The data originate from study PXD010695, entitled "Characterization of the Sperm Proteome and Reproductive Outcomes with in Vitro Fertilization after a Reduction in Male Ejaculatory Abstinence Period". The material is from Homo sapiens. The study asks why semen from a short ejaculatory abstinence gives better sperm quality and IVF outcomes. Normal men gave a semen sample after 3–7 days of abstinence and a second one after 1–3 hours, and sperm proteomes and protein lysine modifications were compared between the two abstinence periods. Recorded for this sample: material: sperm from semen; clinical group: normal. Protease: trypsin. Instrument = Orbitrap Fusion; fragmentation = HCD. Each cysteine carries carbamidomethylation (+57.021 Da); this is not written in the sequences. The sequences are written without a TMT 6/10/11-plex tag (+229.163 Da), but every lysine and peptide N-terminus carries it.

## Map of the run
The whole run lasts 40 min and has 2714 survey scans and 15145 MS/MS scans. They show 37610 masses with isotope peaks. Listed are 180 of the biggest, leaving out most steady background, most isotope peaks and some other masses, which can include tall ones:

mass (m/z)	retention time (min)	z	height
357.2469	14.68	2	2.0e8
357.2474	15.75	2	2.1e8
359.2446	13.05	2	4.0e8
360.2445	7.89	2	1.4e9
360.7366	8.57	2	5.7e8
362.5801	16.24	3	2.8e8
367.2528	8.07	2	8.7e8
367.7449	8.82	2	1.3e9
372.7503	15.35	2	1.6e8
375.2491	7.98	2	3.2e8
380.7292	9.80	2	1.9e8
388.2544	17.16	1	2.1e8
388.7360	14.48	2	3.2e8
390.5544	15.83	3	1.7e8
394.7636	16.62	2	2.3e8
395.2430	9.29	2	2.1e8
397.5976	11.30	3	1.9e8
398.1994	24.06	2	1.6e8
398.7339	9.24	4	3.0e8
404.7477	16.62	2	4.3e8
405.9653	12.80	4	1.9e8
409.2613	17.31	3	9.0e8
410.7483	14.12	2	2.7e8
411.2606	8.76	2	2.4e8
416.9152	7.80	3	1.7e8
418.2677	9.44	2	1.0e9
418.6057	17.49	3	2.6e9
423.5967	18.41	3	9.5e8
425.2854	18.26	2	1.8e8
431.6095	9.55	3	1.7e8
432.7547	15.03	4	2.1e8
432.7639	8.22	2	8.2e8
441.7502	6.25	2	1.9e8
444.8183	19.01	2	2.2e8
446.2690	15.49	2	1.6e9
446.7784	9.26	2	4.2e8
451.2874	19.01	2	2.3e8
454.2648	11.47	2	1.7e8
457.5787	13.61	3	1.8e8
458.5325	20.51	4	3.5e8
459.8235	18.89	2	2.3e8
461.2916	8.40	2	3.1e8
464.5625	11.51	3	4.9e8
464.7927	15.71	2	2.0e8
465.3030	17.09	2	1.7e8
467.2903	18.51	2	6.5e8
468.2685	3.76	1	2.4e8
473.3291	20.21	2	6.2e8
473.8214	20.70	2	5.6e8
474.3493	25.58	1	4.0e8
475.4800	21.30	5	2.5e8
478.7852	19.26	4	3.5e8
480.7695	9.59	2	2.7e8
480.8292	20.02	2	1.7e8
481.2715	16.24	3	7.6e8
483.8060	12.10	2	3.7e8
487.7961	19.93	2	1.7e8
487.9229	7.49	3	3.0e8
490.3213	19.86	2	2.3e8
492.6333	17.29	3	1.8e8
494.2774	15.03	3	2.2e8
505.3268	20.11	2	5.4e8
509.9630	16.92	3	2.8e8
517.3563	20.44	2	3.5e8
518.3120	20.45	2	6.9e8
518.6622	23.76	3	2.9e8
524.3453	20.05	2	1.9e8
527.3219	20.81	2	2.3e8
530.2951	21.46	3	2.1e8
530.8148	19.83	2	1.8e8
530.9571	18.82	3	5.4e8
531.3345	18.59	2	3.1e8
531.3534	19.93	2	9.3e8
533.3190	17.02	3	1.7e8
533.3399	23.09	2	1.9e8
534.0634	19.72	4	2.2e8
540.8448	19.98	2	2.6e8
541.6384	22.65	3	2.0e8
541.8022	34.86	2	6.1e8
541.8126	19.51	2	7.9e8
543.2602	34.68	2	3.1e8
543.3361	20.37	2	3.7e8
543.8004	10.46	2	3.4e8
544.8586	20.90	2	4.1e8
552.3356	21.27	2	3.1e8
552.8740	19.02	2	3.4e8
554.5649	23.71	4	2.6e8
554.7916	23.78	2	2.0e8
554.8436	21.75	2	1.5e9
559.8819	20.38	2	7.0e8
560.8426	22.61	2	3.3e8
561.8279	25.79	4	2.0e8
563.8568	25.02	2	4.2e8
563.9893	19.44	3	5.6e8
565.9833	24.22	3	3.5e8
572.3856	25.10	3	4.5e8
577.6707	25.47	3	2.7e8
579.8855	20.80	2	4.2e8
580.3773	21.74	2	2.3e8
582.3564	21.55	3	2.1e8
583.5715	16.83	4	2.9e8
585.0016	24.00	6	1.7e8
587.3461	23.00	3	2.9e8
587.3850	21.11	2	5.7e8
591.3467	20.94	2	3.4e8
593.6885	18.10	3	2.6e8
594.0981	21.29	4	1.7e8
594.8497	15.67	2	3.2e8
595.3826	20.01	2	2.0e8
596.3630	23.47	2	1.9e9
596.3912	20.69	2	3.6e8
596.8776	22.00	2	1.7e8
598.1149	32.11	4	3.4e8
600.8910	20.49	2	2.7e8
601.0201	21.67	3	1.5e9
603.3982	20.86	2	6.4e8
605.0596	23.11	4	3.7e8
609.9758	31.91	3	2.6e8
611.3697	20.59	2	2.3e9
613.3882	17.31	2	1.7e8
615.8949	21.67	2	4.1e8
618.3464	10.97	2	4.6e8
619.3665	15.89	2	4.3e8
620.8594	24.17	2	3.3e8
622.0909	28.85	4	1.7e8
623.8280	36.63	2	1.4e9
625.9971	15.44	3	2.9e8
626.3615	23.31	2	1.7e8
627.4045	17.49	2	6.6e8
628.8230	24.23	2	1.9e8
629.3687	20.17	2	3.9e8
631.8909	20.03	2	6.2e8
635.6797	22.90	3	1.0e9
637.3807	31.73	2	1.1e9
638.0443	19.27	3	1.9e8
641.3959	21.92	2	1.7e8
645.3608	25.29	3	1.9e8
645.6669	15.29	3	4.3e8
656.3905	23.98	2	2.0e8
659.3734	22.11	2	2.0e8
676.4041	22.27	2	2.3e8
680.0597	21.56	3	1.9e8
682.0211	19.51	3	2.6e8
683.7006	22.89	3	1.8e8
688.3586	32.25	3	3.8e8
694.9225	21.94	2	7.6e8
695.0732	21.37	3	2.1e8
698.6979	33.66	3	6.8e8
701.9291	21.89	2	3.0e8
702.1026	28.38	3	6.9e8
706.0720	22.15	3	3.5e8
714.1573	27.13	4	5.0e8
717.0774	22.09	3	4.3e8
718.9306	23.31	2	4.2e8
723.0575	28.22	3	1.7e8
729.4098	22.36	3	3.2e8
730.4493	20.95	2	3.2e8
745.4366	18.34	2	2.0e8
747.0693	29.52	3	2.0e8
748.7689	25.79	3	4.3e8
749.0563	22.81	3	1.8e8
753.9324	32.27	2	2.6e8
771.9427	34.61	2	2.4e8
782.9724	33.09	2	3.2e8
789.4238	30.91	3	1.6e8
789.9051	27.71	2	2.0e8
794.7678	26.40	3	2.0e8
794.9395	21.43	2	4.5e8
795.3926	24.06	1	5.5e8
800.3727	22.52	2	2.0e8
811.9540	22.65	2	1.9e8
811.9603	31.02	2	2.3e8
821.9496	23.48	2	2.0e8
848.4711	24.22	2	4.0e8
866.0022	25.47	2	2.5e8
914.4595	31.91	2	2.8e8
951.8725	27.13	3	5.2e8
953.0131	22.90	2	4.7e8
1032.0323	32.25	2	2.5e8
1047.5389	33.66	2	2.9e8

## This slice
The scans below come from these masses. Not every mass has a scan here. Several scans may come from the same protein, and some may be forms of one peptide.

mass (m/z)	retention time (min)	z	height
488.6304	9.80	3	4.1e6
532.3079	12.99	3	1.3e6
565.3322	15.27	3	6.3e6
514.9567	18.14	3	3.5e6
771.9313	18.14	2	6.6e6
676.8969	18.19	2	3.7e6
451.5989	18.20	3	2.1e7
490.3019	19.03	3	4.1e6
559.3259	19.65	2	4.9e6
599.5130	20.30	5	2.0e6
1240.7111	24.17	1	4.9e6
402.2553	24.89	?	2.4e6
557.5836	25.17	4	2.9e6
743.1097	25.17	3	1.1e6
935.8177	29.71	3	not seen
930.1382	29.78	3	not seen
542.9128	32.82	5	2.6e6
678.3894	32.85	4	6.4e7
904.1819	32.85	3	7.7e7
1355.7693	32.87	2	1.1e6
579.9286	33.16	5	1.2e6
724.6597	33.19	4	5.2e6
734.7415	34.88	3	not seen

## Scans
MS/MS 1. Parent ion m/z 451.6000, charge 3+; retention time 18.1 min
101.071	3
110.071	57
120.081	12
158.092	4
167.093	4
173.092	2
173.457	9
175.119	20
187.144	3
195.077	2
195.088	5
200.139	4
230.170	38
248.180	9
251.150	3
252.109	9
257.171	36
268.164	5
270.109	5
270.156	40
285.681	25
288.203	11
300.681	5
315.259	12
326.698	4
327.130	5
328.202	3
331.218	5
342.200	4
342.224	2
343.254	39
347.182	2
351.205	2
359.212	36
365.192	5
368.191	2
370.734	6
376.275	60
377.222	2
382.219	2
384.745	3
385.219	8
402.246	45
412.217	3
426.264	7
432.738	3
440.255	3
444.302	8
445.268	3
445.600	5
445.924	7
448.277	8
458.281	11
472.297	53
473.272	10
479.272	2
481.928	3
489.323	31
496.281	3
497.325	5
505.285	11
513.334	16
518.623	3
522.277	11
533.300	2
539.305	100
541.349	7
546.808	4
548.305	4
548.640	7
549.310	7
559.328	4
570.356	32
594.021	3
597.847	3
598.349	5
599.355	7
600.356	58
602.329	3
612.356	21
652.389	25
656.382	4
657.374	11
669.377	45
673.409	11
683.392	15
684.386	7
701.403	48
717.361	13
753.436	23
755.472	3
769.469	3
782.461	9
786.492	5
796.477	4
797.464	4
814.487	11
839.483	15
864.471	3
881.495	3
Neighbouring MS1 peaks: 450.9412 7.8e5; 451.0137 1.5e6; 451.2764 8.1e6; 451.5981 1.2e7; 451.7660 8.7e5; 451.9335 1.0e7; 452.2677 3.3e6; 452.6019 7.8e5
Assigned peaks: 175.119: y1 +R; 288.203: y2 +L; 402.246: y3 +N; 539.305: y4 +H; 270.156: y4++; 652.389: y5 +L; 326.698: y5++; 753.436: y6 +T; 377.222: y6++; 881.495: y7 +Q; 359.212: b1 +E; 472.297: b2 +L; 600.356: b3 +Q; 701.403: b4 +T; 814.487: b5 +L; 533.300: b7++ +HN; 158.092: y1-NH3; 385.219: y3-NH3; 522.277: y4-NH3; 864.471: y7-NH3; 432.738: y7-NH3++; 683.392: b4-H2O; 796.477: b5-H2O; 797.464: b5-NH3; 331.218: a1; 444.302: a2; 673.409: a4; 786.492: a5; 445.600: p-H2O+++; 445.924: p-NH3+++; 251.150: internal LH; 252.109: internal HN; 365.192: internal LHN; 101.071: Imm-Q; 110.071: Imm-H; 230.170: intact tag
Interpretation: ELQTLHNLR
How sure: very high, 99%
From: Kinesin-1 heavy chain (KIF5B, P33176) (or a close relative)

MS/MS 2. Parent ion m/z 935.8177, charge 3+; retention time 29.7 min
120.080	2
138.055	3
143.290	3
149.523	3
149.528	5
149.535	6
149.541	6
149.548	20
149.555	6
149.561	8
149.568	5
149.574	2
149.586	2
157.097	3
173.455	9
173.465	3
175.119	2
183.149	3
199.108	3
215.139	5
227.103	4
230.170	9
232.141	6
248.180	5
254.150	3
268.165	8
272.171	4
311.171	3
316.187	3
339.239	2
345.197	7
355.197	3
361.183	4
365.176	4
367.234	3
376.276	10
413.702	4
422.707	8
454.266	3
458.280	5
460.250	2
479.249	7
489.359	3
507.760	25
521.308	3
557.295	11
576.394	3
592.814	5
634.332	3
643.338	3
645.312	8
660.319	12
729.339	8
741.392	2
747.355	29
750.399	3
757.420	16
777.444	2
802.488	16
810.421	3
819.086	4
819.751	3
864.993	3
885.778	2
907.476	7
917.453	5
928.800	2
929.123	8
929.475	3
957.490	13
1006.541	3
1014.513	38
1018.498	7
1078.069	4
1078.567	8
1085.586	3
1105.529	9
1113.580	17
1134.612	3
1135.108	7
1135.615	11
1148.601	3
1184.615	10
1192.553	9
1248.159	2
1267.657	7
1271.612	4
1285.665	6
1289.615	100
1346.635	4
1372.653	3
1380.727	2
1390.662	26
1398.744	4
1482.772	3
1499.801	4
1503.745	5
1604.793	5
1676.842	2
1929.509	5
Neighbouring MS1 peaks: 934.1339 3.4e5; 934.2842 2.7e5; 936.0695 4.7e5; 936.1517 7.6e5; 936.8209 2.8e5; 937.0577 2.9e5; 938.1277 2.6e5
Assigned peaks: 175.119: y1 +R; 232.141: y2 +G; 361.183: y3 +E; 460.250: y4 +V; 757.420: y7 +PSL; 917.453: y8 +C; 1018.498: y9 +T; 1105.529: y10 +S; 1192.553: y11 +S; 345.197: b1 +D; 660.319: b4 +PSM; 747.355: b5 +S; 957.490: b7 +PL; 1014.513: b8 +G; 1113.580: b9 +V; 1184.615: b10 +A; 1285.665: b11 +T; 1398.744: b12 +L; 1499.801: b13 +T; 643.338: y6-NH3; 729.339: b5-H2O; 1267.657: b11-H2O; 1380.727: b12-H2O; 1085.586: a9; 929.475: p-H2O+++; 268.165: internal PLG; 316.187: internal TLT; 355.197: internal SPLG; 367.234: internal PLGV; 230.170: intact tag
Interpretation: DPSMSPLGVATLTP[+15.9949]SSTCPSLVEGR via the M+1 peak
How sure: high, 90%
From: Kinesin-like protein KIF1A (KIF1A, Q12756)

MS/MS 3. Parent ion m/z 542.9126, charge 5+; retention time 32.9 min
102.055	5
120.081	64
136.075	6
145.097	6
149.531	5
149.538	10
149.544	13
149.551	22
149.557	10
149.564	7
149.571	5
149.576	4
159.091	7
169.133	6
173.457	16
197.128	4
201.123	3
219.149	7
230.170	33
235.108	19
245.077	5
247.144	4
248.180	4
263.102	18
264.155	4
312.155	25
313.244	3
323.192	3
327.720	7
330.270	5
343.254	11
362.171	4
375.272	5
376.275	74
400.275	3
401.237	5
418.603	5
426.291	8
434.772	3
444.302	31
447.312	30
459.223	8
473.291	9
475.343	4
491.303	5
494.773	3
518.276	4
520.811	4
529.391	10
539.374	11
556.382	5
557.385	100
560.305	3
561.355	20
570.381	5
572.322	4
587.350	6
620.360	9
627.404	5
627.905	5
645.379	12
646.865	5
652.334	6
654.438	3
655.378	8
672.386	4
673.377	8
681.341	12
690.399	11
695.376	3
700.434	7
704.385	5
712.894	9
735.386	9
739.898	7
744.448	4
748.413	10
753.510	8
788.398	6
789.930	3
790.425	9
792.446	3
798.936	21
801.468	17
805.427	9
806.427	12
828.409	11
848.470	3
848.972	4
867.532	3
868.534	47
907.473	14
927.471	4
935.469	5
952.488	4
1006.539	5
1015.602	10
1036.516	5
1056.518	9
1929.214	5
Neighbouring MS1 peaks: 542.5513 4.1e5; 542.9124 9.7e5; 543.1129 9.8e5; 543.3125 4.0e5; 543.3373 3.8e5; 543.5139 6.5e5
Assigned peaks: 376.275: y1 +K; 447.312: y2 +A; 561.355: y3 +N; 690.399: y4 +E; 805.427: y5 +D; 952.488: y6 +F; 655.378: y7++ +K; 712.894: y8++ +D; 748.413: y9++ +A; 798.936: y10++ +T; 848.470: y11++ +V; 343.254: b1 +I; 444.302: b2 +T; 557.385: b3 +L; 654.438: b4 +P; 753.510: b5 +V; 868.534: b6 +D; 1015.602: b7 +F; 672.386: y4-H2O; 673.377: y4-NH3; 788.398: y5-NH3; 935.469: y6-NH3; 646.865: y7-NH3++; 704.385: y8-NH3++; 739.898: y9-NH3++; 789.930: y10-H2O++; 790.425: y10-NH3++; 426.291: b2-H2O; 539.374: b3-H2O; 529.391: a3; 169.133: internal PV-CO; 197.128: internal PV; 201.123: internal VT; 219.149: internal FV-CO; 235.108: internal DF-CO; 245.077: internal DE; 247.144: internal FV; 263.102: internal DF; 312.155: internal PVD; 362.171: internal VDF; 459.223: internal PVDF; 473.291: internal DK; 620.360: internal DKF; 645.379: internal TADK; 735.386: internal DKFD; 102.055: Imm-E; 120.081: Imm-F; 230.170: intact tag; 848.972: y11++ iso1
Interpretation: ITLPVDFVTADKFDENAK
How sure: very high, 99%
From: Phosphoglycerate kinase 1 (PGK1, P00558)

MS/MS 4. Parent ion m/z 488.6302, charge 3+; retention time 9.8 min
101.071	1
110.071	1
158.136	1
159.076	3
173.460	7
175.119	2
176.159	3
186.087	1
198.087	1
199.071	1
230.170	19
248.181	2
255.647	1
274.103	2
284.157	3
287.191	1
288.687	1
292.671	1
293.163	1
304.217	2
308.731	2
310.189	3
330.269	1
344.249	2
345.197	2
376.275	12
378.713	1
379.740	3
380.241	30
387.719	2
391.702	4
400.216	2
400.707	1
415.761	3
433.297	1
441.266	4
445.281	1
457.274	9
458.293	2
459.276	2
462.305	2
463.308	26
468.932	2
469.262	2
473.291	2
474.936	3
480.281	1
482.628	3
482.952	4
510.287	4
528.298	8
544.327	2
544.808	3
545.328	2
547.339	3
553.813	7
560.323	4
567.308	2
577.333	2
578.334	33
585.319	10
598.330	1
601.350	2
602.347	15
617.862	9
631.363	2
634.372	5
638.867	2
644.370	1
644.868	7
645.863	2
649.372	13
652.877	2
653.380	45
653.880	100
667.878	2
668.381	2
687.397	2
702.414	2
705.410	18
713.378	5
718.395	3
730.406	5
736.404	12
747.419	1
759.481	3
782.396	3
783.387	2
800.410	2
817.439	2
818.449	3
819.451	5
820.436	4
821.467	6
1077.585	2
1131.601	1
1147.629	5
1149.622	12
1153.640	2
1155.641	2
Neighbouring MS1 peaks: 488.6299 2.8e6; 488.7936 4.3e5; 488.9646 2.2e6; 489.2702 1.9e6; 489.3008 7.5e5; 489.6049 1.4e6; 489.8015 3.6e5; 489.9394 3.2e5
Assigned peaks: 376.275: y1 +K; 547.339: y3 +GN; 634.372: y4 +S; 705.410: y5 +A; 820.436: y6 +D; 287.191: b1 +G; 759.481: b3 +KD; 380.241: b3++; 415.761: b4++ +A; 459.276: b5++ +S; 544.808: b7++ +GN; 473.291: y2-NH3; 687.397: y5-H2O; 482.628: p-H2O+++; 482.952: p-NH3+++; 230.170: intact tag
Interpretation: GKDASGNK
How sure: very high, 99%
From: Phosphoglycerate kinase 1 (PGK1, P00558)

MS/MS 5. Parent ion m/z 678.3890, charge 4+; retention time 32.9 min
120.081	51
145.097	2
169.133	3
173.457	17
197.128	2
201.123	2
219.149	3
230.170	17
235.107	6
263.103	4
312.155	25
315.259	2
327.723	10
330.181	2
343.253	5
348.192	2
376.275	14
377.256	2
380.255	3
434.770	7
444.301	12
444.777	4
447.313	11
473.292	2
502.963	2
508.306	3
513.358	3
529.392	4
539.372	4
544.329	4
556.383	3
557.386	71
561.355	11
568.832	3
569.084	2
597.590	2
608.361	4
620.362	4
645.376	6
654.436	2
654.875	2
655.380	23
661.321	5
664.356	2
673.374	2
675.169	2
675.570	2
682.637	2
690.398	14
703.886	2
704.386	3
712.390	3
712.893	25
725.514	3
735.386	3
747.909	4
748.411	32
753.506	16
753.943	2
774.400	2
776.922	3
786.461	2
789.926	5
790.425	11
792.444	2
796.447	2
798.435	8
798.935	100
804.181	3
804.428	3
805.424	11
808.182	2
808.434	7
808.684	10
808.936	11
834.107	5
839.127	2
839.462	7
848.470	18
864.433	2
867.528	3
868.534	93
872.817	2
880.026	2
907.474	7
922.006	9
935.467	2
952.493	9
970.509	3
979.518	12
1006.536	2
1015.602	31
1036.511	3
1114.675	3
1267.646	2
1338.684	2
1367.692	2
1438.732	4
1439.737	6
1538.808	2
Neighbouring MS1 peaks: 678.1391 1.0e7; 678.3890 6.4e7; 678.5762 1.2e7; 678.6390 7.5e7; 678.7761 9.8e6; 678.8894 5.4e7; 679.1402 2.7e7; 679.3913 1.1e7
Same neutral mass as scan 3, in a different charge state and at about the same time. Recurring here: that scan's y4, y5, y6, y7++, y8++, y9++, y10++ and y11++.
Assigned peaks: 376.275: y1 +K; 447.313: y2 +A; 561.355: y3 +N; 690.398: y4 +E; 805.424: y5 +D; 952.493: y6 +F; 655.380: y7++ +K; 712.893: y8++ +D; 748.411: y9++ +A; 798.935: y10++ +T; 848.470: y11++ +V; 922.006: y12++ +F; 979.518: y13++ +D; 343.253: b1 +I; 444.301: b2 +T; 557.386: b3 +L; 654.436: b4 +P; 753.506: b5 +V; 868.534: b6 +D; 1015.602: b7 +F; 1114.675: b8 +V; 880.026: b12++; 544.329: y3-NH3; 673.374: y4-NH3; 935.467: y6-NH3; 703.886: y8-H2O++; 704.386: y8-NH3++; 789.926: y10-H2O++; 790.425: y10-NH3++; 839.462: y11-H2O++; 970.509: y13-H2O++; 539.372: b3-H2O; 315.259: a1; 529.392: a3; 725.514: a5; 169.133: internal PV-CO; 197.128: internal PV; 201.123: internal VT; 235.107: internal DF-CO; 263.103: internal DF; 312.155: internal PVD; 330.181: internal FVT-H2O; 348.192: internal FVT; 473.292: internal DK; 620.362: internal DKF; 645.376: internal TADK; 735.386: internal DKFD; 120.081: Imm-F; 230.170: intact tag
Interpretation: ITLPVDFVTADKFDENAK
How sure: very high, 99%
From: Phosphoglycerate kinase 1 (PGK1, P00558)

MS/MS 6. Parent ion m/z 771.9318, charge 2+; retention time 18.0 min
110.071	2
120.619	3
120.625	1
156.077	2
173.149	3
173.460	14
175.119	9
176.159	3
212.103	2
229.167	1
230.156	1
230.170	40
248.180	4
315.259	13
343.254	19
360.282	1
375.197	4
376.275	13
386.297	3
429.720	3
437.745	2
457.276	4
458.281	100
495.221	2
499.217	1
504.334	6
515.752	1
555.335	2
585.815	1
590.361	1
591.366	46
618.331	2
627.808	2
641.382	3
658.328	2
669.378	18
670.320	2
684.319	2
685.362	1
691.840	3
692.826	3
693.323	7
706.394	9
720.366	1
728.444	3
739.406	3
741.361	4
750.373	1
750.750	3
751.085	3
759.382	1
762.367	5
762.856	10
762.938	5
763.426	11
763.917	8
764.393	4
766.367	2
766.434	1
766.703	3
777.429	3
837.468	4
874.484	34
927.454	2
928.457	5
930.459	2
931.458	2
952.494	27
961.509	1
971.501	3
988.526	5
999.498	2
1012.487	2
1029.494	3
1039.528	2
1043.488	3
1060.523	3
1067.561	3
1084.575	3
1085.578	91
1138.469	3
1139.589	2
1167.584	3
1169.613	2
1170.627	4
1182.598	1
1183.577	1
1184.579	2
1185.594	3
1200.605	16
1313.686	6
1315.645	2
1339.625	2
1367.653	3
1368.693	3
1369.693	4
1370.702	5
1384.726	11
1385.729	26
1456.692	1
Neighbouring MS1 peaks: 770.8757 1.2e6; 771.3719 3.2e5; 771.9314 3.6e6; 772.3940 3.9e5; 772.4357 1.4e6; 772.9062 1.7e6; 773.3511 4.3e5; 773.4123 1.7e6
Assigned peaks: 376.275: y1 +K; 504.334: y2 +Q; 591.366: y3 +S; 706.394: y4 +D; 777.429: y5 +A; 874.484: y6 +P; 437.745: y6++; 988.526: y7 +N; 1085.578: y8 +P; 1200.605: y9 +D; 343.254: b1 +I; 458.281: b2 +D; 555.335: b3 +P; 669.378: b4 +N; 766.434: b5 +P; 837.468: b6 +A; 952.494: b7 +D; 1039.528: b8 +S; 1167.584: b9 +Q; 971.501: y7-NH3; 1067.561: y8-H2O; 1182.598: y9-H2O; 1183.577: y9-NH3; 315.259: a1; 641.382: a4; 1139.589: a9; 212.103: internal PN; 495.221: internal PNPAD; 499.217: internal PADSQ; 230.170: intact tag; 1184.579: y9-NH3 iso1
Interpretation: IDPNPADSQK
How sure: very high, 99%
From: TIP41-like protein (TIPRL, O75663)

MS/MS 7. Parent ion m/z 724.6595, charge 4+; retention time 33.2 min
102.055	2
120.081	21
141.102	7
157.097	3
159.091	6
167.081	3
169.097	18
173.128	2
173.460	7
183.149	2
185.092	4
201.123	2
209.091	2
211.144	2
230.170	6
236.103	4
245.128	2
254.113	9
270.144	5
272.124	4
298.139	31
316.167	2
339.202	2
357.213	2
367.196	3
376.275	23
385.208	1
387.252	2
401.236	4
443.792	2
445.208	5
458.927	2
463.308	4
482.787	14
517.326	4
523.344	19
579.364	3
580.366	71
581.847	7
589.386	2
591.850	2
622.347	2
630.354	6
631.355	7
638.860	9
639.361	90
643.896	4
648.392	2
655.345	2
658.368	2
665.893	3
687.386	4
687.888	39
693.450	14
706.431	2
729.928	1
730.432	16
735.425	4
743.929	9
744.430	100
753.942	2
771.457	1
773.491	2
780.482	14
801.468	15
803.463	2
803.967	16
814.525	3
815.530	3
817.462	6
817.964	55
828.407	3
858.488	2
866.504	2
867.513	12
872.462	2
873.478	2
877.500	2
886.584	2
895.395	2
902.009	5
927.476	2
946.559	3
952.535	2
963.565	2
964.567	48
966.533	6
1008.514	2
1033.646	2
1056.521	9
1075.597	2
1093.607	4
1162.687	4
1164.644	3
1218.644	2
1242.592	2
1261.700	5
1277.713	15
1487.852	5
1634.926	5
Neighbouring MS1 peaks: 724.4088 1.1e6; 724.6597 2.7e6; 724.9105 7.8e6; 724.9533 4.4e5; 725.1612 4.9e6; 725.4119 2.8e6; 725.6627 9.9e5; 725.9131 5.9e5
Assigned peaks: 376.275: y1 +K; 523.344: y2 +F; 580.366: y3 +G; 693.450: y4 +L; 780.482: y5 +S; 867.513: y6 +S; 964.567: y7 +P; 482.787: y7++; 1093.607: y8 +E; 1164.644: y9 +A; 1261.700: y10 +P; 631.355: y10++; 773.491: b3 +KGE; 387.252: b3++; 886.584: b4 +L; 443.792: b4++; 1033.646: b5 +F; 517.326: b5++; 1162.687: b6 +E; 581.847: b6++; 1277.713: b7 +D; 639.361: b7++; 687.888: b8++ +P; 1487.852: b9 +L; 744.430: b9++; 1634.926: b10 +F; 817.964: b10++; 902.009: b12++ +PA; 966.533: b13++ +E; 946.559: y7-H2O; 1075.597: y8-H2O; 622.347: y10-H2O++; 630.354: b7-H2O++; 735.425: b9-H2O++; 141.102: internal PA-CO; 157.097: internal PS-CO; 167.081: internal PS-H2O; 169.097: internal PA; 173.128: internal SL-CO; 183.149: internal PL-CO; 185.092: internal PS; 201.123: internal SL; 211.144: internal PL; 245.128: internal FP; 254.113: internal PSS-H2O; 272.124: internal PSS; 298.139: internal PAE; 316.167: internal FPA; 385.208: internal PSSL; 445.208: internal FPAE; 655.345: internal PLFPAE; 102.055: Imm-E; 120.081: Imm-F; 230.170: intact tag
Interpretation: KGELFEDPLFPAEPSSLGFK
How sure: very high, 99%
From: Calpain-11 (CAPN11, Q9UMQ6)

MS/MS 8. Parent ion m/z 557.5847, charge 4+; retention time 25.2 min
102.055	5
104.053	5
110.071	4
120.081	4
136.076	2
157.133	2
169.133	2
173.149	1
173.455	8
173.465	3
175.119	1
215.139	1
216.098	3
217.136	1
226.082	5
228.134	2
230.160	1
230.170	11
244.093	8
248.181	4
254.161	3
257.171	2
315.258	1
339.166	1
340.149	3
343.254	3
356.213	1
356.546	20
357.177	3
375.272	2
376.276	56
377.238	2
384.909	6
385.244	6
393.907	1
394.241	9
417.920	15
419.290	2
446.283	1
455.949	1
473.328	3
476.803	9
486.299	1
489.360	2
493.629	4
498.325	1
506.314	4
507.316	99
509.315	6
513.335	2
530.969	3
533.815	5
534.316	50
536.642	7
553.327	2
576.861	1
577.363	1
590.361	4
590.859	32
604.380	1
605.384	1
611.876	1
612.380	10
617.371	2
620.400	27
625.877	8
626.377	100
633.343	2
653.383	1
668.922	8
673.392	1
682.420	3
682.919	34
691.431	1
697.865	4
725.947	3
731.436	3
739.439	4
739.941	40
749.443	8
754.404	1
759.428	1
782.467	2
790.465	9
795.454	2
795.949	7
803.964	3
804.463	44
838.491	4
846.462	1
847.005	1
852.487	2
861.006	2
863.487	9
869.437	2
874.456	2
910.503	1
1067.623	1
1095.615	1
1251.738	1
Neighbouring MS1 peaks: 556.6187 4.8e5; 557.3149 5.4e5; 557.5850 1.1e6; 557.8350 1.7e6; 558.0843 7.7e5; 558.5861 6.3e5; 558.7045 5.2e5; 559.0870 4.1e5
Assigned peaks: 376.276: y1 +K; 507.316: y2 +M; 254.161: y2++; 620.400: y3 +L; 749.443: y4 +E; 863.487: y5 +N; 343.254: b1 +L; 419.290: b3++ +HK; 476.803: b4++ +N[+0.9840]; 1067.623: b5 +D; 534.316: b5++; 356.546: b5+++; 590.859: b6++ +I; 394.241: b6+++; 1251.738: b7 +A; 626.377: b7++; 417.920: b7+++; 682.919: b8++ +I; 739.941: b9++ +N; 493.629: b9+++; 804.463: b10++ +E; 536.642: b10+++; 861.006: b11++ +L; 731.436: y4-H2O; 846.462: y5-NH3; 617.371: b7-H2O++; 795.454: b10-H2O++; 795.949: b10-NH3++; 852.487: b11-NH3++; 315.258: a1; 553.327: p-NH3++++; 216.098: internal NE-CO; 226.082: internal NE-H2O; 228.134: internal IN; 244.093: internal NE; 339.166: internal INE-H2O; 357.177: internal INE; 102.055: Imm-E; 104.053: Imm-M; 110.071: Imm-H; 230.170: intact tag
Interpretation: LHKN[+0.9840]DIAINELMK
How sure: very high, 99%
From: 26S proteasome non-ATPase regulatory subunit 7 (PSMD7, P51665)

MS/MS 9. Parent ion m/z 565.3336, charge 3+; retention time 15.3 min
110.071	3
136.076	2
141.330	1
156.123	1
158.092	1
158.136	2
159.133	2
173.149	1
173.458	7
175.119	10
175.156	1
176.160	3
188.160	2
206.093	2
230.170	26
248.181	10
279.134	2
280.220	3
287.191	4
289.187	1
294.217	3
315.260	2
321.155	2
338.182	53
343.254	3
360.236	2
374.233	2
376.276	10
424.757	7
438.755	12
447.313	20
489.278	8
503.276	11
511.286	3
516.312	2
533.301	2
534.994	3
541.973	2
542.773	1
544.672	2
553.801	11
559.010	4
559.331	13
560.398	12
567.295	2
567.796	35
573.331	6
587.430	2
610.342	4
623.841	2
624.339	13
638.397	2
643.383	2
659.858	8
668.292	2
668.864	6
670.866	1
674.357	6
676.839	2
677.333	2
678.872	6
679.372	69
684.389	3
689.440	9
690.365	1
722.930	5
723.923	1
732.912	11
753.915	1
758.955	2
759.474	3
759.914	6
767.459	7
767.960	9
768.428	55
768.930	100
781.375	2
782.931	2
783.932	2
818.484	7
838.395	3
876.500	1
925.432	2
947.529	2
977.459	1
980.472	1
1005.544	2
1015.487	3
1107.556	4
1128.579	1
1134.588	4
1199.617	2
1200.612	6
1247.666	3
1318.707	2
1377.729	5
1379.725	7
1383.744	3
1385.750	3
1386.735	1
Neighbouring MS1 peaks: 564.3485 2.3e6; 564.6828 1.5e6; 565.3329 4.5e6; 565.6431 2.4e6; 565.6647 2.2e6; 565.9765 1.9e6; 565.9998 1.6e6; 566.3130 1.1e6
Assigned peaks: 376.276: y1 +K; 447.313: y2 +A; 560.398: y3 +I; 689.440: y4 +E; 818.484: y5 +E; 947.529: y6 +E; 1107.556: y7 +C; 587.430: b1 +K; 294.217: b1++; 374.233: b2++ +C; 876.500: b3 +E; 438.755: b3++; 1005.544: b4 +E; 503.276: b4++; 1134.588: b5 +E; 567.796: b5++; 1247.666: b6 +I; 624.339: b6++; 1318.707: b7 +A; 659.858: b7++; 559.331: p-H2O+++; 230.170: intact tag
Interpretation: KCEEEIAK
How sure: very high, 99%
From: Kinesin-1 heavy chain (KIF5B, P33176)

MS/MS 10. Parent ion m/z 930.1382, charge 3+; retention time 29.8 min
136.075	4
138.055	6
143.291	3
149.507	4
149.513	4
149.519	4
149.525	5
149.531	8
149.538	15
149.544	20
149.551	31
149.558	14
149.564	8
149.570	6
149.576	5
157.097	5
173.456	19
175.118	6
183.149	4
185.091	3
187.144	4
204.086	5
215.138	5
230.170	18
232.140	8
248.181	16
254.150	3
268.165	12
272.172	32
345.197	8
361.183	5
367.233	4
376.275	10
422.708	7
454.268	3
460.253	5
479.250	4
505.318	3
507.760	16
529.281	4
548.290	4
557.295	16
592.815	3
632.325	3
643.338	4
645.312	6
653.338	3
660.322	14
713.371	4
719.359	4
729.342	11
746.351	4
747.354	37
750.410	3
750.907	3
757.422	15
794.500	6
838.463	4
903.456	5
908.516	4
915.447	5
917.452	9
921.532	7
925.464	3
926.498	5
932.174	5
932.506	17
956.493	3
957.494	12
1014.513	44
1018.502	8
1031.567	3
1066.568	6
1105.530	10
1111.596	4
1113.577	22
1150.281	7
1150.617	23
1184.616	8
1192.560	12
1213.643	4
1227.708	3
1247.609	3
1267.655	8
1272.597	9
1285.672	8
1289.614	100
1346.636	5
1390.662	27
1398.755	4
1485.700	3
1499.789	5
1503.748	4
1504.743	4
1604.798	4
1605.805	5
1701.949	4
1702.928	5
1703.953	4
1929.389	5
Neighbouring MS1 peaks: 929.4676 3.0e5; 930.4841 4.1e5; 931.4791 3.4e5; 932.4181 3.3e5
Assigned peaks: 175.118: y1 +R; 232.140: y2 +G; 361.183: y3 +E; 460.253: y4 +V; 757.422: y7 +PSL; 917.452: y8 +C; 1018.502: y9 +T; 1105.530: y10 +S; 1192.560: y11 +S; 1289.614: y12 +P; 645.312: y12++; 1390.662: y13 +T; 1503.748: y14 +L; 1604.798: y15 +T; 345.197: b1 +D; 529.281: b3 +PS; 660.322: b4 +M; 747.354: b5 +S; 957.494: b7 +PL; 1014.513: b8 +G; 1113.577: b9 +V; 1184.616: b10 +A; 1285.672: b11 +T; 1398.755: b12 +L; 1499.789: b13 +T; 643.338: y6-NH3; 1272.597: y12-NH3; 729.342: b5-H2O; 1267.655: b11-H2O; 632.325: a4; 719.359: a5; 157.097: internal GV; 185.091: internal PS; 187.144: internal TL-CO; 215.138: internal TL; 268.165: internal PLG; 367.233: internal PLGV; 230.170: intact tag; 1504.743: y14 iso1; 1605.805: y15 iso1
Interpretation: DPSMSPLGVATLTPSSTCPSLVEGR
How sure: very high, 99%
From: Kinesin-like protein KIF1A (KIF1A, Q12756)

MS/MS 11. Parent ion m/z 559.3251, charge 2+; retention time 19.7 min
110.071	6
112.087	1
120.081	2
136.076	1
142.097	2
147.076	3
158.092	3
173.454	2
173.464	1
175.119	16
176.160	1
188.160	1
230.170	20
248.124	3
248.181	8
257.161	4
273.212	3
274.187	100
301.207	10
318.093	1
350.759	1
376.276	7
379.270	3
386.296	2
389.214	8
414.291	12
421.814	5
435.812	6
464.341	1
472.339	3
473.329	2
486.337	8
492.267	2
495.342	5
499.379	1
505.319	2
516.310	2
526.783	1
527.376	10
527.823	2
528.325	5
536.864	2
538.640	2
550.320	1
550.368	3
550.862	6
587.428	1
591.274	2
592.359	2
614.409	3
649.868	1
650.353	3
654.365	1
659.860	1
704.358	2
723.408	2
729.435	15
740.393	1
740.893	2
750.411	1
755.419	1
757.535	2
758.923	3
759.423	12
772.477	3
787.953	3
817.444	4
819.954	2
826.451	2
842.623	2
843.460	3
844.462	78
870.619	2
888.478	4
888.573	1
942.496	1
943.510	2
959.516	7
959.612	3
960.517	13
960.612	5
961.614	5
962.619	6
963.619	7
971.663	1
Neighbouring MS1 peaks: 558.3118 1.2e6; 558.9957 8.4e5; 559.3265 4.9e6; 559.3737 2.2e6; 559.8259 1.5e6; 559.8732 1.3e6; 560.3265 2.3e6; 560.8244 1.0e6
Assigned peaks: 175.119: y1 +R; 274.187: y2 +V; 389.214: y3 +D; 591.274: y5 +SD; 704.358: y6 +I; 817.444: y7 +L; 301.207: b1 +A; 414.291: b2 +L; 527.376: b3 +I; 614.409: b4 +S; 729.435: b5 +D; 844.462: b6 +D; 158.092: y1-NH3; 257.161: y2-NH3; 826.451: b6-H2O; 273.212: a1; 386.296: a2; 499.379: a3; 550.320: p-H2O++; 318.093: internal SDD; 112.087: Imm-R-NH3; 230.170: intact tag
Interpretation: ALISDDVR
How sure: very high, 99%
From: cGMP-dependent protein kinase 2 (PRKG2, Q13237)

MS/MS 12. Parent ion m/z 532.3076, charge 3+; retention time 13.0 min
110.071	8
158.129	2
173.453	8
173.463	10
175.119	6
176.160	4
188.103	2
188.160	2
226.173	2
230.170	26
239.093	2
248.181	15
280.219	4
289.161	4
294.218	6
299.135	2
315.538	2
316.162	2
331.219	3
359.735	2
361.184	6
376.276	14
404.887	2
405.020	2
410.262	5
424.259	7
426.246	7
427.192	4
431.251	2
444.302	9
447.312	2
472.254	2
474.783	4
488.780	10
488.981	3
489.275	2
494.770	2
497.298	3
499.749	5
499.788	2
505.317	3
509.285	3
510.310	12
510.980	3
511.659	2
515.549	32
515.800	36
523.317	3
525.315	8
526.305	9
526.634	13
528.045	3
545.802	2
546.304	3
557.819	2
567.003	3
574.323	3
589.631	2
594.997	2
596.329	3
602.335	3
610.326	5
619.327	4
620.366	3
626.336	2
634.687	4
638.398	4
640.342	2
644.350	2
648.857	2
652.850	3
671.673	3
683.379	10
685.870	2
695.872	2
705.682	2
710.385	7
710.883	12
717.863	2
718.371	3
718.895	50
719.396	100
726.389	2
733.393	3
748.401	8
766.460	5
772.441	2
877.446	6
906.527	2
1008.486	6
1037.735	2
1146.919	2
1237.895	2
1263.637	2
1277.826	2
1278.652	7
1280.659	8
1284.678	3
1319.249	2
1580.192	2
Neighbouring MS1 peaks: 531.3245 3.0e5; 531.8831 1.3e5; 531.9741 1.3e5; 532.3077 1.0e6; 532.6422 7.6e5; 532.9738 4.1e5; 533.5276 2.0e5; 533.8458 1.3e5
Assigned peaks: 376.276: y1 +K; 505.317: y2 +E; 748.401: y4 +EN; 877.446: y5 +E; 1008.486: y6 +M; 294.218: b1++ +K; 359.735: b2++ +M; 424.259: b3++ +E; 488.780: b4++ +E; 545.802: b5++ +N; 610.326: b6++ +E; 602.335: y3-NH3; 526.305: p-H2O+++; 526.634: p-NH3+++; 230.170: intact tag
Interpretation: KMEENEK
How sure: high, 90%
From: Kinesin-1 heavy chain (KIF5B, P33176)

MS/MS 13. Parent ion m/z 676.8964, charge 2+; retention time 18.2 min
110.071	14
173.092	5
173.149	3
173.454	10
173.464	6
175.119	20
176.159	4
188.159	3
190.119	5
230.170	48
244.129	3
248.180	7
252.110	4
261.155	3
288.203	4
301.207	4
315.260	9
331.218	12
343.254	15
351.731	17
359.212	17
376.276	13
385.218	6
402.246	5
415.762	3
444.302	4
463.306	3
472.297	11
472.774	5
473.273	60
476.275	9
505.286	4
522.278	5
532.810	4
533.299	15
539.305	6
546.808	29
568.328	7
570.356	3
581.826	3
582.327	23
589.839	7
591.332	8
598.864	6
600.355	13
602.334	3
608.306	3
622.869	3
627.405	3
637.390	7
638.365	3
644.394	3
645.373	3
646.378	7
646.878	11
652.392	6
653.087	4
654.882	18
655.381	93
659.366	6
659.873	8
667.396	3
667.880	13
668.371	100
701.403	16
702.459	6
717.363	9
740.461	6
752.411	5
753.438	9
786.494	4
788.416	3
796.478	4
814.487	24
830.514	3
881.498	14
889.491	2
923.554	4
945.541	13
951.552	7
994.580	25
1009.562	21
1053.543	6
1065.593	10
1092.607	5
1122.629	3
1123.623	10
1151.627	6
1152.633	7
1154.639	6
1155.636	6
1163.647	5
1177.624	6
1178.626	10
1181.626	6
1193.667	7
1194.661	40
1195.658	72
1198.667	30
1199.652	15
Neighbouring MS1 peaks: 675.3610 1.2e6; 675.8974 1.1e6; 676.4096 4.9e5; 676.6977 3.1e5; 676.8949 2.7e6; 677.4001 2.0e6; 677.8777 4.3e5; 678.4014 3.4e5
The same neutral mass as scan 1, in a different charge state and at about the same time. The peaks in common include that scan's b7++, y1, y2, y3, y4, y5, y6 and y7.
Assigned peaks: 175.119: y1 +R; 288.203: y2 +L; 402.246: y3 +N; 539.305: y4 +H; 652.392: y5 +L; 753.438: y6 +T; 881.498: y7 +Q; 994.580: y8 +L; 359.212: b1 +E; 472.297: b2 +L; 600.355: b3 +Q; 701.403: b4 +T; 814.487: b5 +L; 951.552: b6 +H; 476.275: b6++; 1065.593: b7 +N; 533.299: b7++; 589.839: b8++ +L; 385.218: y3-NH3; 522.278: y4-NH3; 796.478: b5-H2O; 331.218: a1; 444.302: a2; 786.494: a5; 923.554: a6; 110.071: Imm-H; 230.170: intact tag
Interpretation: ELQTLHNLR
How sure: very high, 99%
From: Kinesin-1 heavy chain (KIF5B, P33176) (or a close relative)
Another precursor seems to contribute: ATAEDFNK (2+, m/z 677.37): 376.276: y1; 602.334: b4; 637.390: y3; 717.363: b5; 752.411: y4; 1053.543: y7

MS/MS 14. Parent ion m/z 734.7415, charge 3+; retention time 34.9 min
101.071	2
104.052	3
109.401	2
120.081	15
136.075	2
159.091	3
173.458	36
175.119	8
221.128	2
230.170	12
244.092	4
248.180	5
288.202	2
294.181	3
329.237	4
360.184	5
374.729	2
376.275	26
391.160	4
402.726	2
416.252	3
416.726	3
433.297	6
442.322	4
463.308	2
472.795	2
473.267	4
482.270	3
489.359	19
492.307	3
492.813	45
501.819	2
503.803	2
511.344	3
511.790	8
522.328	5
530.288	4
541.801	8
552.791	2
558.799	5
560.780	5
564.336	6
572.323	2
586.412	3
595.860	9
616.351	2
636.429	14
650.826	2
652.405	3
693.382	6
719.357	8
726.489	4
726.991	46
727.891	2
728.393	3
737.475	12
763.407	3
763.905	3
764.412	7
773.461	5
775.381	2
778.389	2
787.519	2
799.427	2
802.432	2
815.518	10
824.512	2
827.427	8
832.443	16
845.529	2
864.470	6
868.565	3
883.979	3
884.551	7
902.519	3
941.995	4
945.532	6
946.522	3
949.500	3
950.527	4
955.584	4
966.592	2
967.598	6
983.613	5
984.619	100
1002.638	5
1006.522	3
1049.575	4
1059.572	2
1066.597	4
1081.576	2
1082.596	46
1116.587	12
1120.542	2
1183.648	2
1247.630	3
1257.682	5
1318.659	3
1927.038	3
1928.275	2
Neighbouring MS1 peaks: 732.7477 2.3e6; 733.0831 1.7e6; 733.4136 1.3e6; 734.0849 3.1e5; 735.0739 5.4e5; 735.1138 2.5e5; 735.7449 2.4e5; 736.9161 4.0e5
Assigned peaks: 376.275: y1 +K; 489.359: y2 +L; 636.429: y3 +F; 737.475: y4 +T; 884.551: y5 +F; 955.584: y6 +A; 1257.682: y10; 329.237: b1 +V; 572.323: b3 +NE; 719.357: b4 +M[+15.9949]; 832.443: b5 +I; 945.532: b6 +I; 1059.572: b8 +GG; 1116.587: b9 +G; 1247.630: b10 +M; 1318.659: b11 +A; 1183.648: y9-NH3; 104.052: Imm-M; 120.081: Imm-F; 230.170: intact tag
Interpretation: VNEM[+15.9949]IIGGGMAFTFLK
How sure: very high, 99%
From: Phosphoglycerate kinase 1 (PGK1, P00558)

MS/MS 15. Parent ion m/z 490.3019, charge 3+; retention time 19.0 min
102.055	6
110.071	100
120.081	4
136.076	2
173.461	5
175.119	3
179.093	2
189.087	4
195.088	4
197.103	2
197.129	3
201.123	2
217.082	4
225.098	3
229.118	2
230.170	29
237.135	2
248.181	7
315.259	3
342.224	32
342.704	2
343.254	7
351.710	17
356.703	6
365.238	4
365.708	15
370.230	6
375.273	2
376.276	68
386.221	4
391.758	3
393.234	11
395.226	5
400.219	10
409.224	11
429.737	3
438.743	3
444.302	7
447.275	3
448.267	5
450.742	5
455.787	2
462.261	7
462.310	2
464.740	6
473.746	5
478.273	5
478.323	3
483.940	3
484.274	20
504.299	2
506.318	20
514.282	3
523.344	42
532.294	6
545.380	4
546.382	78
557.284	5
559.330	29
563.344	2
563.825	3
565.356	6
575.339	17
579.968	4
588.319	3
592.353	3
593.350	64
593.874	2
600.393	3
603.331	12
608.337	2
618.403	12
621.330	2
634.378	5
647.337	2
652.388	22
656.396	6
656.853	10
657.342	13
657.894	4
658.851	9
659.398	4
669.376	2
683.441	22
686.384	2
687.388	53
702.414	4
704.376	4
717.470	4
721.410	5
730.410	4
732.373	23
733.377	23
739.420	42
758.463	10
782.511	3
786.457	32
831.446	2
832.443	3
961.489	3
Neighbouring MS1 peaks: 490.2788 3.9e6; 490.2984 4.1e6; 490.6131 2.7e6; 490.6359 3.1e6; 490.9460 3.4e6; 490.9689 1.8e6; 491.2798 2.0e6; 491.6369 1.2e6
Assigned peaks: 376.276: y1 +K; 546.382: y3 +GL; 683.441: y4 +H; 342.224: y4++; 782.511: y5 +V; 391.758: y5++; 455.787: y6++ +Q; 563.825: y8++ +TN[+0.9840]; 343.254: b1 +I; 444.302: b2 +T; 559.330: b3 +N[+0.9840]; 687.388: b4 +Q; 786.457: b5 +V; 462.261: b6++ +H; 447.275: y6-NH3++; 669.376: b4-H2O; 315.259: a1; 659.398: a4; 758.463: a5; 189.087: internal TN[+0.9840]-CO; 195.088: internal HG; 217.082: internal TN[+0.9840]; 237.135: internal VH; 110.071: Imm-H; 230.170: intact tag
Interpretation: ITN[+0.9840]QVHGLK
How sure: very high, 99%
From: 26S proteasome non-ATPase regulatory subunit 7 (PSMD7, P51665)

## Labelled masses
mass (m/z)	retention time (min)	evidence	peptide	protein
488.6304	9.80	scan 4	GKDASGNK	PGK1
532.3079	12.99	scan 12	KMEENEK	KIF5B
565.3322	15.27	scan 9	KCEEEIAK	KIF5B
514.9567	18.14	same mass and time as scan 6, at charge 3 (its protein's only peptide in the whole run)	IDPNPADSQK	TIPRL (rests on one peptide)
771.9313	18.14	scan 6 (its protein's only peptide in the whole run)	IDPNPADSQK	TIPRL (rests on one peptide)
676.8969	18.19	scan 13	ELQTLHNLR	KIF5B (or a close relative)
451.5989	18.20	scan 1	ELQTLHNLR	KIF5B (or a close relative)
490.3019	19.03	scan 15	ITN[+0.9840]QVHGLK	PSMD7
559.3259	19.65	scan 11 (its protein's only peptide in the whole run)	ALISDDVR	PRKG2 (rests on one peptide)
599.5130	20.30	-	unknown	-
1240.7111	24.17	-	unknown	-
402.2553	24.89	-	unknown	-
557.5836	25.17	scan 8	LHKN[+0.9840]DIAINELMK	PSMD7
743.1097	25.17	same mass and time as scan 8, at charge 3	LHKN[+0.9840]DIAINELMK	PSMD7
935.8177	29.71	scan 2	DPSMSPLGVATLTP[+15.9949]SSTCPSLVEGR via the M+1 peak	KIF1A
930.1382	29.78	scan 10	DPSMSPLGVATLTPSSTCPSLVEGR	KIF1A
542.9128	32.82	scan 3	ITLPVDFVTADKFDENAK	PGK1
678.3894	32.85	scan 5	ITLPVDFVTADKFDENAK	PGK1
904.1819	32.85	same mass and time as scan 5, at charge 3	ITLPVDFVTADKFDENAK	PGK1
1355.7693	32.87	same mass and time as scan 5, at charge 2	ITLPVDFVTADKFDENAK	PGK1
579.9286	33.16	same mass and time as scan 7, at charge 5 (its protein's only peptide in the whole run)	KGELFEDPLFPAEPSSLGFK	CAPN11 (rests on one peptide)
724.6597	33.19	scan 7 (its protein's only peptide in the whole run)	KGELFEDPLFPAEPSSLGFK	CAPN11 (rests on one peptide)
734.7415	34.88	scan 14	VNEM[+15.9949]IIGGGMAFTFLK	PGK1

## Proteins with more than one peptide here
- Scans 1, 9, 12 and 13: 3 peptides of Kinesin-1 heavy chain (KIF5B, P33176). These scans cover residues 420-427, 621-627 and 792-800 of its 963 residues. 1 of the peptides could also come from a close relative.
- Scans 3, 4, 5 and 14: 3 peptides of Phosphoglycerate kinase 1 (PGK1, P00558). These scans cover residues 132-139, 231-246 and 280-297 of its 417 residues.
- Scans 8 and 15: 2 peptides of 26S proteasome non-ATPase regulatory subunit 7 (PSMD7, P51665). These scans cover residues 101-113 and 191-199 of its 324 residues.